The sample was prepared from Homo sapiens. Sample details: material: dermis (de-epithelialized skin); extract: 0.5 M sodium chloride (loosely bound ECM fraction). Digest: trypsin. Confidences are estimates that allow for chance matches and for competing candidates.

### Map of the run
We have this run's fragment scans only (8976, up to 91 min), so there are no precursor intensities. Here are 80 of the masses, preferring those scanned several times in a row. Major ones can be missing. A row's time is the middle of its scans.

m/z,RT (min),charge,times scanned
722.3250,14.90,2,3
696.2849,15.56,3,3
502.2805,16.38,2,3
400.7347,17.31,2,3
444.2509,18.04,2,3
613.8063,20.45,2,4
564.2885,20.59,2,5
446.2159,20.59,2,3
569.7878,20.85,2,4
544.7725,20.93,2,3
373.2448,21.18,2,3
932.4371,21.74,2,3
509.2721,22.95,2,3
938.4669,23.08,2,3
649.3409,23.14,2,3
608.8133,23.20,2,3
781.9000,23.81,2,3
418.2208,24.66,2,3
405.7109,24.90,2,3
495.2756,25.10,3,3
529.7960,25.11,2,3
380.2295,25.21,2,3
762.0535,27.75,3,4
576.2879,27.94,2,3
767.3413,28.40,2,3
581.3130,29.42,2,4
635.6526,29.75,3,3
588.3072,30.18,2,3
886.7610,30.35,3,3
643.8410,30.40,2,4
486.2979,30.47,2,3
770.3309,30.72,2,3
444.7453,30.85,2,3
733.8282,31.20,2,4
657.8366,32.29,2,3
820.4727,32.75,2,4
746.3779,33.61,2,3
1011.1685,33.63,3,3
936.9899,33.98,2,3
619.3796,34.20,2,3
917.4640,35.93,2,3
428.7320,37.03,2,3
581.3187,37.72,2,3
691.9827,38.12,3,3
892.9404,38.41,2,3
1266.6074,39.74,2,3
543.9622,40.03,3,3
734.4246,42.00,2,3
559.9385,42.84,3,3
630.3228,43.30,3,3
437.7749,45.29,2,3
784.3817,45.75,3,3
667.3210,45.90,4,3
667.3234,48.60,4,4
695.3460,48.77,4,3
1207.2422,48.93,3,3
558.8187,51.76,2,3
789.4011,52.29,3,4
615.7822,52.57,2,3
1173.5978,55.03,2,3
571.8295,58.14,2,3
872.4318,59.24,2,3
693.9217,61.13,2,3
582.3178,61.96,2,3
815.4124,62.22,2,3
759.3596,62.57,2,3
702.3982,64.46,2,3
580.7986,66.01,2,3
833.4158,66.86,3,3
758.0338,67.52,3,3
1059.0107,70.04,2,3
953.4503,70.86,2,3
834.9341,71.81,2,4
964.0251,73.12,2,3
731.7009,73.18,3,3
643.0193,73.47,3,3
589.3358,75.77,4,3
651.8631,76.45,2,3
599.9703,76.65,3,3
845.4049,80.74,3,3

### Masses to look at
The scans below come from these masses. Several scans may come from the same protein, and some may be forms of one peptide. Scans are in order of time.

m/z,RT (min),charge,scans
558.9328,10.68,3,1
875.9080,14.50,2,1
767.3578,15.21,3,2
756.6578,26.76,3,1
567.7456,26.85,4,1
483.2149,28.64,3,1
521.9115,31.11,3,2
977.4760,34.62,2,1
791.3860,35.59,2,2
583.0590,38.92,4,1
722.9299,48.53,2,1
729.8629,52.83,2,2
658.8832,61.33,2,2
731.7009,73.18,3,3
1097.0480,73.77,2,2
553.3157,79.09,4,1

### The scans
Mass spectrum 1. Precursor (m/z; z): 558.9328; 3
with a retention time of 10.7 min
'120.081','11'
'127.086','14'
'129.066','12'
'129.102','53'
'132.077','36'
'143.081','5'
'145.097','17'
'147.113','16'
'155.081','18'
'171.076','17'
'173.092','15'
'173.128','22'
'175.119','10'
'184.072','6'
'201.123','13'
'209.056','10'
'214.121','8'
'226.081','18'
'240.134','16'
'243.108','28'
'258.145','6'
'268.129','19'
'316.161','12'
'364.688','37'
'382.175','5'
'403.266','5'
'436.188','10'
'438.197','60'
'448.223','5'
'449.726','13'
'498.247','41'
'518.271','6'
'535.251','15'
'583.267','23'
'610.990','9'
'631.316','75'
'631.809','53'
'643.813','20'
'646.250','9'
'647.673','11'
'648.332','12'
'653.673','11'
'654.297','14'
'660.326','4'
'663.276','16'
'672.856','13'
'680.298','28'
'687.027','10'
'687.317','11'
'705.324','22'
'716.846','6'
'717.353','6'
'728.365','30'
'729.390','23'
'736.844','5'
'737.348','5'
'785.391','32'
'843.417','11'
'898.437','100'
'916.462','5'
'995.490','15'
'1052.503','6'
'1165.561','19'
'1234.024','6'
Matched peaks: y1 at 175.119, y6 at 518.271, y7 at 631.316, y7^2 at 316.161, y8 at 728.365, y8^2 at 364.688, y9 at 785.391, y10 at 898.437, y10^2 at 449.726, y11 at 995.490, y11^2 at 498.247, y12 at 1052.503, y13 at 1165.561, y14^2 at 631.809, y15^2 at 660.326, y16^2 at 716.846, b2 at 243.108, b7 at 680.298, b2-17 at 226.081, b7-17 at 663.276, GP-28 internal at 127.086, AG internal at 129.066, P[+15.9949]G-28 internal at 143.081, GP internal at 155.081, P[+15.9949]G internal at 171.076, P[+15.9949]GP internal at 268.129, P[+15.9949]GPP[+15.9949]G internal at 438.197, P[+15.9949]GPP[+15.9949]GP internal at 535.251, y16^2 iso1 at 717.353
ID: NQP[+15.9949]GPP[+15.9949]GPP[+15.9949]GPP[+15.9949]GSAGAR
Certainty: fairly high, 85%

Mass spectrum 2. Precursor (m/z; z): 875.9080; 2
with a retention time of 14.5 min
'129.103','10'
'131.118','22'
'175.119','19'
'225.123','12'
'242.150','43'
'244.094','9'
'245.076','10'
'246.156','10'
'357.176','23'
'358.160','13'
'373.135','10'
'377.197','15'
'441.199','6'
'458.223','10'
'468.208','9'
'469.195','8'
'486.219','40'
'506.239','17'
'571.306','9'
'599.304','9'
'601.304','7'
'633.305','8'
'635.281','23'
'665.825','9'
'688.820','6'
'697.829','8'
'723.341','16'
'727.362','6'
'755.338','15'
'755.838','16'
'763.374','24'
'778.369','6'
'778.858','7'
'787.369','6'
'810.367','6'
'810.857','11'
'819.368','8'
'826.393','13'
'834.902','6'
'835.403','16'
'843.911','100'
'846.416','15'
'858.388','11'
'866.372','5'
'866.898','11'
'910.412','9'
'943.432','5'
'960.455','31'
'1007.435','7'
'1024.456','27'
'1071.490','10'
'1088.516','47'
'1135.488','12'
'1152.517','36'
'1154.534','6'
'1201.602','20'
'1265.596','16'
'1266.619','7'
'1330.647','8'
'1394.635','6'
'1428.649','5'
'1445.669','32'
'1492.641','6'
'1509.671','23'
Matched peaks: y1 at 175.119, y2 at 246.156, y3 at 377.197, y4 at 506.239, y5 at 635.281, y6 at 763.374, y7 at 910.412, y8 at 1024.456, y9 at 1152.517, y10 at 1265.596, y10^2 at 633.305, y11 at 1394.635, y11^2 at 697.829, y12 at 1509.671, y12^2 at 755.338, y13^2 at 819.368, b2 at 242.150, b3 at 357.176, b4 at 486.219, b5 at 599.304, b6 at 727.362, y7-64 at 846.416, y8-64 at 960.455, y8-17 at 1007.435, y9-64 at 1088.516, y9-17 at 1135.488, y10-64 at 1201.602, y10-64^2 at 601.304, y11-64 at 1330.647, y11-64^2 at 665.825, y11-18^2 at 688.820, y12-64 at 1445.669, y12-17 at 1492.641, y12-64^2 at 723.341, y13-64^2 at 787.369, y13-18^2 at 810.367, y13-17^2 at 810.857, b2-17 at 225.123, b4-18 at 468.208, b4-17 at 469.195, a4 at 458.223, a5 at 571.306, parent-64^2 at 843.911, parent-18^2 at 866.898, QD internal at 244.094, DE internal at 245.076, DEI internal at 358.160, QDE internal at 373.135, y12^2 iso1 at 755.838
ID: LQDEIQNM[+15.9949]KEEMAR
Certainty: high, 99%

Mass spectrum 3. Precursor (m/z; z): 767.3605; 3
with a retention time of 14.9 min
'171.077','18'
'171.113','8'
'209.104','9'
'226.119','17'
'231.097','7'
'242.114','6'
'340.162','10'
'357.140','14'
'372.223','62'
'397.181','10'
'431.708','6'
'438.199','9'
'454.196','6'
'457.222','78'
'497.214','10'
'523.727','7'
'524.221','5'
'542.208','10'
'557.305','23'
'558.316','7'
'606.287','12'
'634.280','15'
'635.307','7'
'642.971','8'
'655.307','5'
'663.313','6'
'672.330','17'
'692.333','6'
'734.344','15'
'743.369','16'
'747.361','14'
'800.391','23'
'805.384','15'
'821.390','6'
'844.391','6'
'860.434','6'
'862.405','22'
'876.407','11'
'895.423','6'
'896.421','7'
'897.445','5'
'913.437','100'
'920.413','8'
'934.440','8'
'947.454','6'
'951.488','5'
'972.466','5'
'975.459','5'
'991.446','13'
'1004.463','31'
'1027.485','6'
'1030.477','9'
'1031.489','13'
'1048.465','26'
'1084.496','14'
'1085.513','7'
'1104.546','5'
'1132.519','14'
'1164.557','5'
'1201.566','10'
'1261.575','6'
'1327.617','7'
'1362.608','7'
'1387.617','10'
Matched peaks: -
ID: none found
Several fragments fit a peptide of similar m/z: AVTEQGAELSNEER [z=2] - b2 at 171.113, y5 at 634.280, y6 at 747.361, y7 at 876.407, y9 at 1004.463, y10 at 1132.519, y12 at 1362.608

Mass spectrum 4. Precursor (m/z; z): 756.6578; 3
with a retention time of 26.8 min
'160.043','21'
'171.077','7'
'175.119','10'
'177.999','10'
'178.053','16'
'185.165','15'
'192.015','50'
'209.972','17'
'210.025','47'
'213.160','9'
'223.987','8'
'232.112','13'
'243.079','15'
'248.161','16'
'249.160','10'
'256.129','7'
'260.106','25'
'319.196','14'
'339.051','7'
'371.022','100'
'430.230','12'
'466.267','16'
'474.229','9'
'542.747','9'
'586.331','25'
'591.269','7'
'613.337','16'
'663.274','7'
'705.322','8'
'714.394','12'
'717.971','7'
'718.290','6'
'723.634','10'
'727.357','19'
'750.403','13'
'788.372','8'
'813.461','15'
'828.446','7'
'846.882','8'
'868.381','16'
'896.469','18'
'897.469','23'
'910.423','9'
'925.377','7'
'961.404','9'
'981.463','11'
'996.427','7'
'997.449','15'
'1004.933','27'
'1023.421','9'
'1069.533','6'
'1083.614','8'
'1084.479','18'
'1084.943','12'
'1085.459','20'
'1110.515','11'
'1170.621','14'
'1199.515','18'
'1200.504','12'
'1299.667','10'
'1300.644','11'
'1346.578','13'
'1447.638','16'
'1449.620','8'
Matched peaks: y2 at 248.161, y3 at 319.196, y4 at 466.267, y5 at 613.337, y6 at 750.403, y7 at 910.423, y8 at 997.449, y9 at 1084.479, y9^2 at 542.747, y10 at 1199.515, y11 at 1346.578, y12 at 1447.638, y13^2 at 788.372, b2 at 260.106, a2 at 232.112
ID: VC[+57.0215]SNDN[+0.9840]KTFDSSC[+57.0215]HFFATK with an M+2 precursor
Certainty: low, 50%
Lower-ranked matches: VC[+57.0215]SN[+0.9840]DNKTFDSSC[+57.0215]HFFATK with an M+2 precursor (very low, 35%)

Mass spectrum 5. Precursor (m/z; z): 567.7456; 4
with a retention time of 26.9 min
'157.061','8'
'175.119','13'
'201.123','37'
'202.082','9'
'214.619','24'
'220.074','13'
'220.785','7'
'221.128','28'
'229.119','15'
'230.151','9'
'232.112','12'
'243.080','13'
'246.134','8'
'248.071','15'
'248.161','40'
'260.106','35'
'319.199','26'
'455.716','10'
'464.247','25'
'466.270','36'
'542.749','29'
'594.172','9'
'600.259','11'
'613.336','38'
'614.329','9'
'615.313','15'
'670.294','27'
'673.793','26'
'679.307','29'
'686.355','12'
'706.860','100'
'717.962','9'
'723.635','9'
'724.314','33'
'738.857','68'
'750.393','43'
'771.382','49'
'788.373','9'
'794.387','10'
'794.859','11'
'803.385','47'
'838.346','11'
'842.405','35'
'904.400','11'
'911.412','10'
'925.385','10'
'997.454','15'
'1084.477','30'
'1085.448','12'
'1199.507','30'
Matched peaks: y2 at 248.161, y3 at 319.199, y4 at 466.270, y5 at 613.336, y6 at 750.393, y7^2 at 455.716, y8 at 997.454, y9 at 1084.477, y9^2 at 542.749, y10 at 1199.507, y10^2 at 600.259, y11^2 at 673.793, y12^2 at 724.314, y13^2 at 788.373, b2 at 260.106, y2-18 at 230.151, a2 at 232.112
ID: VC[+57.0215]SN[+0.9840]DNKTFDSSC[+57.0215]HFFATK with an M+2 precursor
Certainty: low, 45%
Lower-ranked matches: VC[+57.0215]SNDN[+0.9840]KTFDSSC[+57.0215]HFFATK with an M+2 precursor (low, 40%)

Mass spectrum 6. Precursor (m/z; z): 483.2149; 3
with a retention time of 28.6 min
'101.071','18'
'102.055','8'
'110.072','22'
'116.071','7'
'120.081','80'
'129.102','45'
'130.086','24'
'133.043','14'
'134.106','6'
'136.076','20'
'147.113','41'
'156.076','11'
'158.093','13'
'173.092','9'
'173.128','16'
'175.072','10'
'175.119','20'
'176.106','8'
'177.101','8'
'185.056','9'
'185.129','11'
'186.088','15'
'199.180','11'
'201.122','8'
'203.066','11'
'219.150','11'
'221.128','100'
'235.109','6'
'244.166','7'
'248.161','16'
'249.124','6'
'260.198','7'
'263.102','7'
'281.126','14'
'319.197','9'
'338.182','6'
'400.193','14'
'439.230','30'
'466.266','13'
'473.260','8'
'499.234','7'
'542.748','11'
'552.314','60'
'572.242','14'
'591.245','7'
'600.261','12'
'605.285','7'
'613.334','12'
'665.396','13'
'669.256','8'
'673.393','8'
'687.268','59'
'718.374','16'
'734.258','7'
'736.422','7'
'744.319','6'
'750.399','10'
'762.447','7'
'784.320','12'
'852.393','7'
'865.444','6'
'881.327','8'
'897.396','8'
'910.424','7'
Matched peaks: y1 at 147.113, y2 at 248.161, y3 at 319.197, y4 at 466.266, y5 at 613.334, y6 at 750.399, y7 at 910.424, y8^2 at 499.234, y9^2 at 542.748, y10^2 at 600.261, b2 at 249.124, y1-18 at 129.102, y1-17 at 130.086, y2-17^2 at 116.071, a2 at 221.128, immonium H at 110.072, immonium F at 120.081, immonium C(cam) at 133.043
ID: TFDSSC[+57.0215]HFFATK
Certainty: high, 99%

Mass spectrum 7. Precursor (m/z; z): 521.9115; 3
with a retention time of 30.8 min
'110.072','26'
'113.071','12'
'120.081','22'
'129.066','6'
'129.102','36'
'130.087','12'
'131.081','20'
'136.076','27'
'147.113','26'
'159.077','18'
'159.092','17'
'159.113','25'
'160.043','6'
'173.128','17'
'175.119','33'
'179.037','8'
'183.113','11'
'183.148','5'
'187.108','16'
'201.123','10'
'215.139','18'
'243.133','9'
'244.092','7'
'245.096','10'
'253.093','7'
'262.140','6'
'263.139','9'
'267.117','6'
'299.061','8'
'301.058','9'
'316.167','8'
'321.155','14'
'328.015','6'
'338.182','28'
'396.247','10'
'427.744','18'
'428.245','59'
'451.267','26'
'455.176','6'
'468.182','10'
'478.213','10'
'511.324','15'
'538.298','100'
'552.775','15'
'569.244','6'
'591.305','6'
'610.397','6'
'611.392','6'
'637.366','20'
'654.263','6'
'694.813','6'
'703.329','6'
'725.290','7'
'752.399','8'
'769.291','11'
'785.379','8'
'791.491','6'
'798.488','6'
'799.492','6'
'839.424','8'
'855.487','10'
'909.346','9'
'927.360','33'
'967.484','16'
Matched peaks: y1 at 175.119, y2 at 338.182, y3 at 451.267, y4 at 538.298, y5 at 637.366, y6 at 752.399, y7 at 839.424, y9 at 967.484, y10^2 at 552.775, y12^2 at 703.329, b2 at 159.077, b6 at 654.263, b9 at 927.360, y2-17 at 321.155, y12-17^2 at 694.813, b9-18 at 909.346, b9-18^2 at 455.176, a2 at 131.081, GA internal at 129.066, VS-28 internal at 159.113, SL-28 internal at 173.128, SL-18 internal at 183.113, VS internal at 187.108, SL internal at 201.123, DH internal at 253.093, immonium H at 110.072, immonium Y at 136.076, immonium W at 159.092
ID: GTWDHGASDVSLYR
Certainty: high, 99%

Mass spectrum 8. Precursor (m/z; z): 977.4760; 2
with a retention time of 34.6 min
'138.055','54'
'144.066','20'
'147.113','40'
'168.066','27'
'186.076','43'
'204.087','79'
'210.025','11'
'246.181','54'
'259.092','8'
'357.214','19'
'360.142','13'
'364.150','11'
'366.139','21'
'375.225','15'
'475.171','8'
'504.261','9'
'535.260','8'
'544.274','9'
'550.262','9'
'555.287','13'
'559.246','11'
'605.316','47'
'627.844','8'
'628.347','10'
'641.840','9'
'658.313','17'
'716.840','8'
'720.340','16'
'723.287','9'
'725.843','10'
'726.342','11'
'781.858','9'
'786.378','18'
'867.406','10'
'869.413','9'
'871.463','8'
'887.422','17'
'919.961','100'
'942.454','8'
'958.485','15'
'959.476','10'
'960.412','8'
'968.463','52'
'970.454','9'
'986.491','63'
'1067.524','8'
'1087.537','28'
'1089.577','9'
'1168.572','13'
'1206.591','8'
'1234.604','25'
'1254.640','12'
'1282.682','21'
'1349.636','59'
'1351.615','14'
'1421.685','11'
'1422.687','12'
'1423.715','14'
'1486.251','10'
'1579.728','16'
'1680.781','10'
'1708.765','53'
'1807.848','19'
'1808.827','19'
Matched peaks: y1 at 147.113, y2 at 246.181, y3 at 375.225, y4 at 504.261, y5 at 605.316, y6 at 720.340, y7 at 867.406, y8 at 968.463, y9 at 1067.524, y10 at 1168.572, y16^2 at 919.961, b5 at 559.246, b6 at 658.313, b7 at 786.378, b8 at 887.422, b9 at 986.491, b10 at 1087.537, b10^2 at 544.274, b11 at 1234.604, b12 at 1349.636, b13^2 at 725.843, b14 at 1579.728, b15 at 1708.765, b16 at 1807.848, y3-18 at 357.214, b8-18 at 869.413, b13-18^2 at 716.840, b14-17^2 at 781.858, a15 at 1680.781, EE internal at 259.092, TEE internal at 360.142, TFD internal at 364.150, DTEE internal at 475.171, b13^2 iso1 at 726.342
ID: DTRGEVQTVTFDTEEVK
Certainty: high, 99%

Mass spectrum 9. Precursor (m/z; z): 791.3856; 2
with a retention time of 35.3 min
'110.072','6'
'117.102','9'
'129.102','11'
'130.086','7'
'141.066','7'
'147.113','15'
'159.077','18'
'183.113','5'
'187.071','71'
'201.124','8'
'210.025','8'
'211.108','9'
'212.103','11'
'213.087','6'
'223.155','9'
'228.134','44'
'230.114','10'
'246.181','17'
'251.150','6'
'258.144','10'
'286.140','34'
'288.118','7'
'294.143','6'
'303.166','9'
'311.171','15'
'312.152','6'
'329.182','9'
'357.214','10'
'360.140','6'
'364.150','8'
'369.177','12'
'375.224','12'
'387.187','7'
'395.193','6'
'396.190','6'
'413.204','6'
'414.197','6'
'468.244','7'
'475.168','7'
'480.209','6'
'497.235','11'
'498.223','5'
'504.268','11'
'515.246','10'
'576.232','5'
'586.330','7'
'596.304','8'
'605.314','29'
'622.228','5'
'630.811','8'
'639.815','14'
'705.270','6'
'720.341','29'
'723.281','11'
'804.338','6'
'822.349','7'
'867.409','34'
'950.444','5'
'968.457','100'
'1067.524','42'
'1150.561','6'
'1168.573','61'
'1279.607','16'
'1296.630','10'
Relative to scan 8, this peptide measures about 372.18 Da lighter. Recurring here: that scan's y3, y4, y5, y6, y7, y8, y9 and y10. Moved by the same mass: scan 8's b5 to 187.071 (b2 here), b6 to 286.140 (b3 here), b7 to 414.197 (b4 here), b8 to 515.246 (b5 here).
Matched peaks: y1 at 147.113, y2 at 246.181, y3 at 375.224, y4 at 504.268, y5 at 605.314, y6 at 720.341, y7 at 867.409, y8 at 968.457, y9 at 1067.524, y10 at 1168.573, y11 at 1296.630, b2 at 187.071, b3 at 286.140, b4 at 414.197, b5 at 515.246, y1-18 at 129.102, y1-17 at 130.086, y3-18 at 357.214, y8-18 at 950.444, y10-18 at 1150.561, y11-17 at 1279.607, y11-18^2 at 639.815, b4-18 at 396.190, b5-18 at 497.235, b5-17 at 498.223, b6-18 at 596.304, a2 at 159.077, a3 at 258.144, TV-18 internal at 183.113, TV internal at 201.124, QT-18 internal at 212.103, VQ internal at 228.134, QT internal at 230.114, VQT-18 internal at 311.171, VQT internal at 329.182, TEE internal at 360.140, TFD internal at 364.150, DTEE internal at 475.168
ID: GEVQTVTFDTEEVK
Certainty: high, 99%

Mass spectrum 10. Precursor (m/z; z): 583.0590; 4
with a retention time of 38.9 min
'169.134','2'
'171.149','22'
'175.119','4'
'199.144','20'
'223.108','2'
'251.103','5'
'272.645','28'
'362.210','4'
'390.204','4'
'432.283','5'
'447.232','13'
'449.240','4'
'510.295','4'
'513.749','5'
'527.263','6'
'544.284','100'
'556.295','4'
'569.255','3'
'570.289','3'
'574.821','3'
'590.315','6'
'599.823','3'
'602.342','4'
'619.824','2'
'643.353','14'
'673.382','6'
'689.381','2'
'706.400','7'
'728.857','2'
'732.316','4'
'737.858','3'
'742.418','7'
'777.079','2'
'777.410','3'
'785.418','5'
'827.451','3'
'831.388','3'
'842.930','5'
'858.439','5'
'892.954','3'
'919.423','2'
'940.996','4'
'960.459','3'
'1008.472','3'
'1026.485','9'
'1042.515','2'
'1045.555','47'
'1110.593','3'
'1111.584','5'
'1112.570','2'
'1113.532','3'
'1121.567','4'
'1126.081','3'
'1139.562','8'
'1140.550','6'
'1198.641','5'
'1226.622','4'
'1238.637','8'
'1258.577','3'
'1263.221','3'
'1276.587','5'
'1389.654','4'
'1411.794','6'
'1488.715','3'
Matched peaks: y1 at 175.119, y3 at 390.204, y4 at 447.232, y5 at 544.284, y5^2 at 272.645, y6 at 643.353, y7 at 742.418, y13^2 at 706.400, y15^2 at 785.418, y16^2 at 842.930, y18^2 at 940.996, b2 at 199.144, b3 at 362.210, b4 at 449.240, b14^2 at 737.858, y5-17 at 527.263, y12-17 at 1238.637, y12-17^2 at 619.824, b14-18^2 at 728.857, a2 at 171.149, parent^3 at 777.079, YS-28 internal at 223.108, YS internal at 251.103, parent^3 iso1 at 777.410
ID: VVYSPVDGTRPSESIVVPGNTR
Certainty: high, 99%

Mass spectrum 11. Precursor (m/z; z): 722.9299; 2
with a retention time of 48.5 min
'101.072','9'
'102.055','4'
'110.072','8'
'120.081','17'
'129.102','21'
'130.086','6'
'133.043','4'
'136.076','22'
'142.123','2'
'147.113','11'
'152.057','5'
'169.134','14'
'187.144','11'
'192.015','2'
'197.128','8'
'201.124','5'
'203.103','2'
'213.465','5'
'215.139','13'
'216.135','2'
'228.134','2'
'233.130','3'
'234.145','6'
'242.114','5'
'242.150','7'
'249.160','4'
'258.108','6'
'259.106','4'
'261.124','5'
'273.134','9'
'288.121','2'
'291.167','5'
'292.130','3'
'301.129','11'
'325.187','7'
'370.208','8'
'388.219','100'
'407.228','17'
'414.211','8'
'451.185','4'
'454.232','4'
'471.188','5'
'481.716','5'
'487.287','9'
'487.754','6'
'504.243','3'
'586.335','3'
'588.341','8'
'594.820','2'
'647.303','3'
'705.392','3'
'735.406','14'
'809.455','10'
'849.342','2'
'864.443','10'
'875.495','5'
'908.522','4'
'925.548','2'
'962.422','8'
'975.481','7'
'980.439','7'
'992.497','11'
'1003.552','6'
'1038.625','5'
Matched peaks: y1 at 147.113, y3 at 407.228, y6 at 705.392, y8 at 875.495, y9 at 1003.552, b2 at 216.135, b9 at 925.548, b10 at 1038.625, y1-18 at 129.102, y1-17 at 130.086, b9-17 at 908.522, immonium Q at 101.072, immonium Y at 136.076
ID: KSLLQAVANLPYK
Certainty: high, 99%
Probably co-isolated: ITYGETGGNSPVQEFTVPGSK [z=3] - b2 at 215.139, y2 at 234.145, y3 at 291.167, y4 at 388.219, y5 at 487.287, y7 at 735.406, y8 at 864.443, y9 at 992.497

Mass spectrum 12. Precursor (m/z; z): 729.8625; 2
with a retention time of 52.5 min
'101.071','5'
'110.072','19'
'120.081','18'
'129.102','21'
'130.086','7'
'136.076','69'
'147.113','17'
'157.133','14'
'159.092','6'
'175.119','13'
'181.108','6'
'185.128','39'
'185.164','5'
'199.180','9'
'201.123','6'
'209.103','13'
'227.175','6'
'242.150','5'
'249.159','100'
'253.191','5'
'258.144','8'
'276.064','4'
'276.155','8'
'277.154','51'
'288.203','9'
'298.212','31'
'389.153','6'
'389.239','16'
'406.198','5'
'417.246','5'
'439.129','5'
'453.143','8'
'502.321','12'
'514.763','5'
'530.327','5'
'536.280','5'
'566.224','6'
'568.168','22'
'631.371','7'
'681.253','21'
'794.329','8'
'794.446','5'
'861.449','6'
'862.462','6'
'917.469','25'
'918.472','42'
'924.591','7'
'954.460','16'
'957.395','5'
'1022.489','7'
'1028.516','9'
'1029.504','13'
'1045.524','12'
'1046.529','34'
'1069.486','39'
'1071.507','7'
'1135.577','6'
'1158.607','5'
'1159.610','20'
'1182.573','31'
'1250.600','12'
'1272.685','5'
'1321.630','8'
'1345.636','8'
Matched peaks: y1 at 147.113, y2 at 276.155, y3 at 389.239, y4 at 502.321, y5 at 631.371, y7 at 954.460, y8 at 1069.486, y9 at 1182.573, y10 at 1345.636, b2 at 277.154, b7 at 957.395, y1-18 at 129.102, y1-17 at 130.086, y2-18 at 258.144, a2 at 249.159, II-28 internal at 199.180, II internal at 227.175, DC[+57.0215] internal at 276.064, YEI internal at 406.198, DC[+57.0215]Y internal at 439.129, C[+57.0215]YE internal at 453.143, C[+57.0215]YEI internal at 566.224, DC[+57.0215]YE internal at 568.168, immonium Y at 136.076
ID: IYIDC[+57.0215]YEIIEK
Certainty: high, 99%

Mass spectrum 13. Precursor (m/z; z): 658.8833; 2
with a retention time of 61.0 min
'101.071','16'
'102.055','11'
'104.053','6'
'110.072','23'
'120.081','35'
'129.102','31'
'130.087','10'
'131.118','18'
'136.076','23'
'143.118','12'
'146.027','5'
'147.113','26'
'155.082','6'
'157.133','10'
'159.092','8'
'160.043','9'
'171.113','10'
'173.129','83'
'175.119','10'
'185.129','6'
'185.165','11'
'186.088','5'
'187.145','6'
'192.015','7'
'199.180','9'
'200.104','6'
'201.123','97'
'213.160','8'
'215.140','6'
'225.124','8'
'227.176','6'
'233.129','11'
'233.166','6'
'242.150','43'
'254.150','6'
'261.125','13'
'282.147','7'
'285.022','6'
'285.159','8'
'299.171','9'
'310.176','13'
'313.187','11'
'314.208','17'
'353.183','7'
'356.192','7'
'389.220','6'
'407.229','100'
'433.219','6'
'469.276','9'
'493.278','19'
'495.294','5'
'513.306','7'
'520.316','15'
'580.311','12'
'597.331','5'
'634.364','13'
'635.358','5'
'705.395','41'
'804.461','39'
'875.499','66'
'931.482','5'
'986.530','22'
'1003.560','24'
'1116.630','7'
Against scan 11, this peptide measures about 128.09 Da lighter. The peaks in common include scan 11's y1, y3, y6, y8 and y9.
Matched peaks: y1 at 147.113, y2 at 310.176, y3 at 407.229, y4 at 520.316, y6 at 705.395, y7 at 804.461, y8 at 875.499, y9 at 1003.560, b2 at 201.123, b3 at 314.208, b5 at 513.306, y1-18 at 129.102, y1-17 at 130.087, y3-18 at 389.220, y9-17 at 986.530, b5-18 at 495.294, a2 at 173.129, AV-28 internal at 143.118, AV internal at 171.113, AN internal at 186.088, LL-28 internal at 199.180, QA internal at 200.104, LL internal at 227.176, PY-28 internal at 233.129, LQ internal at 242.150, PY internal at 261.125, QAV internal at 299.171, LQA internal at 313.187, AVAN internal at 356.192, immonium Q at 101.071, immonium Y at 136.076
ID: SLLQAVANLPYK
Certainty: high, 99%

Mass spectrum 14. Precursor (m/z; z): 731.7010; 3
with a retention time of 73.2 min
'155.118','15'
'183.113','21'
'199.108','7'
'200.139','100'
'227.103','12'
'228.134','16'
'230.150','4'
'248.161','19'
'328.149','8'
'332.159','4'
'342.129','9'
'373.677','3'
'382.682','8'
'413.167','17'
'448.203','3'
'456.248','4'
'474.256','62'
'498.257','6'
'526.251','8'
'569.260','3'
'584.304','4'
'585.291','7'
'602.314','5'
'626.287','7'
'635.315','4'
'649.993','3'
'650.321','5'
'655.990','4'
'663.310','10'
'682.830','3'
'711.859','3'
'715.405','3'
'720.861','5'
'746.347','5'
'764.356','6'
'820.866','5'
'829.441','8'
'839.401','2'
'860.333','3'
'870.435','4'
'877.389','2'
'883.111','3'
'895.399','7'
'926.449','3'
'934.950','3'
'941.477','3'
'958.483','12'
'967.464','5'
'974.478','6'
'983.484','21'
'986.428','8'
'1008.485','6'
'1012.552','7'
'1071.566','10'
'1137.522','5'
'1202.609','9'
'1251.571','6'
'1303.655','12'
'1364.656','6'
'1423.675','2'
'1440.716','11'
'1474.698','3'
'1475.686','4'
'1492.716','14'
Matched peaks: y2 at 248.161, y4 at 474.256, y5 at 602.314, y6 at 715.405, y7 at 829.441, y8 at 958.483, y9 at 1071.566, y10 at 1202.609, y11 at 1303.655, y12 at 1440.716, y12^2 at 720.861, y15^2 at 870.435, y16^2 at 934.950, y17^2 at 983.484, y17^3 at 655.990, b2 at 228.134, b5 at 569.260, b12 at 1364.656, b12^2 at 682.830, y2-18 at 230.150, y4-18 at 456.248, y5-18 at 584.304, y5-17 at 585.291, y12-18^2 at 711.859, y16-17^2 at 926.449, y17-18^2 at 974.478, a2 at 200.139, PE-28 internal at 199.108, PE internal at 227.103, PET internal at 328.149, PED internal at 342.129, PEDA internal at 413.167, PEDAI internal at 526.251, PEDAIH internal at 663.310
ID: NLPEDAIHTMIENLQPETK
Certainty: high, 99%

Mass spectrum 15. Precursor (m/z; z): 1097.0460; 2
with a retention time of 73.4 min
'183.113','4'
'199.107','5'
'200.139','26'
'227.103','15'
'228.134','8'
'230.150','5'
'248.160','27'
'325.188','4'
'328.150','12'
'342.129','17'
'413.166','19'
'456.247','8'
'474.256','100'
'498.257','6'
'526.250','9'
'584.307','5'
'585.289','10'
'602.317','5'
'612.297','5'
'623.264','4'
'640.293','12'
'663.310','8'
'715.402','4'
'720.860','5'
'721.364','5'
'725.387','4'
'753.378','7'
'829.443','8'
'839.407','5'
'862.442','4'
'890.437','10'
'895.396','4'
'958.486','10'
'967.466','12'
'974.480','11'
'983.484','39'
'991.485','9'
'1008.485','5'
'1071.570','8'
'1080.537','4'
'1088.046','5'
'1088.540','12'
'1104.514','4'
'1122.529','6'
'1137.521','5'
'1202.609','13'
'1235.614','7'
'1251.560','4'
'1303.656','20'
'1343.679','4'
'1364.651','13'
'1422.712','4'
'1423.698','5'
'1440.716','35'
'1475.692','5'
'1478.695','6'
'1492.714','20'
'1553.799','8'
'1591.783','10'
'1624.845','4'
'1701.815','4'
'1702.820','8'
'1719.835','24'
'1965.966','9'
Same neutral mass as scan 14, in a different charge state and at about the same time. Recurring here: scan 14's y7, y8, y9, y10, y11, y12, y12^2 and y17^2.
Matched peaks: y2 at 248.160, y4 at 474.256, y5 at 602.317, y6 at 715.402, y7 at 829.443, y8 at 958.486, y9 at 1071.570, y10 at 1202.609, y11 at 1303.656, y12 at 1440.716, y12^2 at 720.860, y13 at 1553.799, y14 at 1624.845, y17 at 1965.966, y17^2 at 983.484, b2 at 228.134, b3 at 325.188, b6 at 640.293, b7 at 753.378, b8 at 890.437, b9 at 991.485, b10 at 1122.529, b11 at 1235.614, b12 at 1364.651, b13 at 1478.695, b14 at 1591.783, b15 at 1719.835, y2-18 at 230.150, y4-18 at 456.247, y5-18 at 584.307, y5-17 at 585.289, y12-18 at 1422.712, y12-17 at 1423.698, y17-18^2 at 974.480, b6-17 at 623.264, b10-18 at 1104.514, b15-18 at 1701.815, b15-17 at 1702.820, a2 at 200.139, a6 at 612.297, a7 at 725.387, a8 at 862.442, parent-18^2 at 1088.046, parent-17^2 at 1088.540, PE-28 internal at 199.107, PE internal at 227.103, PET internal at 328.150, PED internal at 342.129, PEDA internal at 413.166, PEDAI internal at 526.250, PEDAIH internal at 663.310, y12^2 iso1 at 721.364
ID: NLPEDAIHTMIENLQPETK
Certainty: high, 99%

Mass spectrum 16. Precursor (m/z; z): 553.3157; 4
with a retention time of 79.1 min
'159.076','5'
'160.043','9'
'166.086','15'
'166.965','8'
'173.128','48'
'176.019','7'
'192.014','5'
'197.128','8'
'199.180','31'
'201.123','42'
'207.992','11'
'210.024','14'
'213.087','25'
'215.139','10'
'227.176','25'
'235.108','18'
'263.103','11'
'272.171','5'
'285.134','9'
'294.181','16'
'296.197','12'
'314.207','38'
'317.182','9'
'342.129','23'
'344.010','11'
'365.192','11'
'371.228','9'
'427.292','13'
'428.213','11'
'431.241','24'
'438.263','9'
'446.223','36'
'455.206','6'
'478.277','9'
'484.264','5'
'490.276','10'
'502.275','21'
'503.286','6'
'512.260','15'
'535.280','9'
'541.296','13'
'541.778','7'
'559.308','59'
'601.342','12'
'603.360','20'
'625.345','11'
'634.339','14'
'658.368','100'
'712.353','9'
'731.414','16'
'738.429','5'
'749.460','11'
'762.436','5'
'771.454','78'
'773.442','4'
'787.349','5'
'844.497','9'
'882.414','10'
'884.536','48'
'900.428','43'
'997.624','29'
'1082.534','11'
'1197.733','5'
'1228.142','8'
Matched peaks: y2 at 294.181, y3 at 431.241, y4 at 502.275, y5 at 601.342, y5^3 at 201.123, y6 at 658.368, y7 at 771.454, y8 at 884.536, y9 at 997.624, y11 at 1197.733, b3 at 317.182, b4 at 446.223, b5 at 559.308, b8 at 900.428, y4-18 at 484.264, b4-18 at 428.213, b5-18 at 541.296, b8-18 at 882.414, b10-18 at 1082.534, b10-18^2 at 541.778, IL-28 internal at 199.180, PD internal at 213.087, IL internal at 227.176, HF internal at 285.134, ISI-18 internal at 296.197, ISI internal at 314.207, PDE internal at 342.129, GVAH internal at 365.192, KEI internal at 371.228, ISIL internal at 427.292
ID: STKEIPDEISILLLGVAHFK
Certainty: high, 99%

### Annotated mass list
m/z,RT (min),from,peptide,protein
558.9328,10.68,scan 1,NQP[+15.9949]GPP[+15.9949]GPP[+15.9949]GPP[+15.9949]GSAGAR,COL12A1
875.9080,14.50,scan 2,LQDEIQNM[+15.9949]KEEMAR,VIM
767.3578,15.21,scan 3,unassigned,-
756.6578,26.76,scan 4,VC[+57.0215]SNDN[+0.9840]KTFDSSC[+57.0215]HFFATK with an M+2 precursor (uncertain),SPARC
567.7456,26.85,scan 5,VC[+57.0215]SN[+0.9840]DNKTFDSSC[+57.0215]HFFATK with an M+2 precursor (uncertain),SPARC
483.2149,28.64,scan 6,TFDSSC[+57.0215]HFFATK,SPARC
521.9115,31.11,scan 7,GTWDHGASDVSLYR,COL12A1
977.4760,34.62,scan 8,DTRGEVQTVTFDTEEVK,COL12A1
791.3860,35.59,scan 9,GEVQTVTFDTEEVK,COL12A1
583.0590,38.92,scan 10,VVYSPVDGTRPSESIVVPGNTR,COL12A1
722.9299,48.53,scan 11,KSLLQAVANLPYK,COL12A1
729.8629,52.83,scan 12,IYIDC[+57.0215]YEIIEK,COL12A1
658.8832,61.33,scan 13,SLLQAVANLPYK,COL12A1
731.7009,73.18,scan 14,NLPEDAIHTMIENLQPETK,COL12A1
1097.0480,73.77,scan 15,NLPEDAIHTMIENLQPETK,COL12A1
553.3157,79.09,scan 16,STKEIPDEISILLLGVAHFK,SERPINF1

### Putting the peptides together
- Scans 1, 7, 8, 9, 10, 11, 12, 13, 14 and 15: 9 peptides of Collagen alpha-1(XII) chain (COL12A1, Q99715). These scans cover residues 952-970, 1260-1272, 1673-1686, 1966-1987, 2625-2641, 2662-2672 and 2939-2956 of its 3063 residues.
- Scans 4, 5 and 6: 2 peptides of SPARC (SPARC, P09486). These scans cover residues 111-129 of its 303 residues.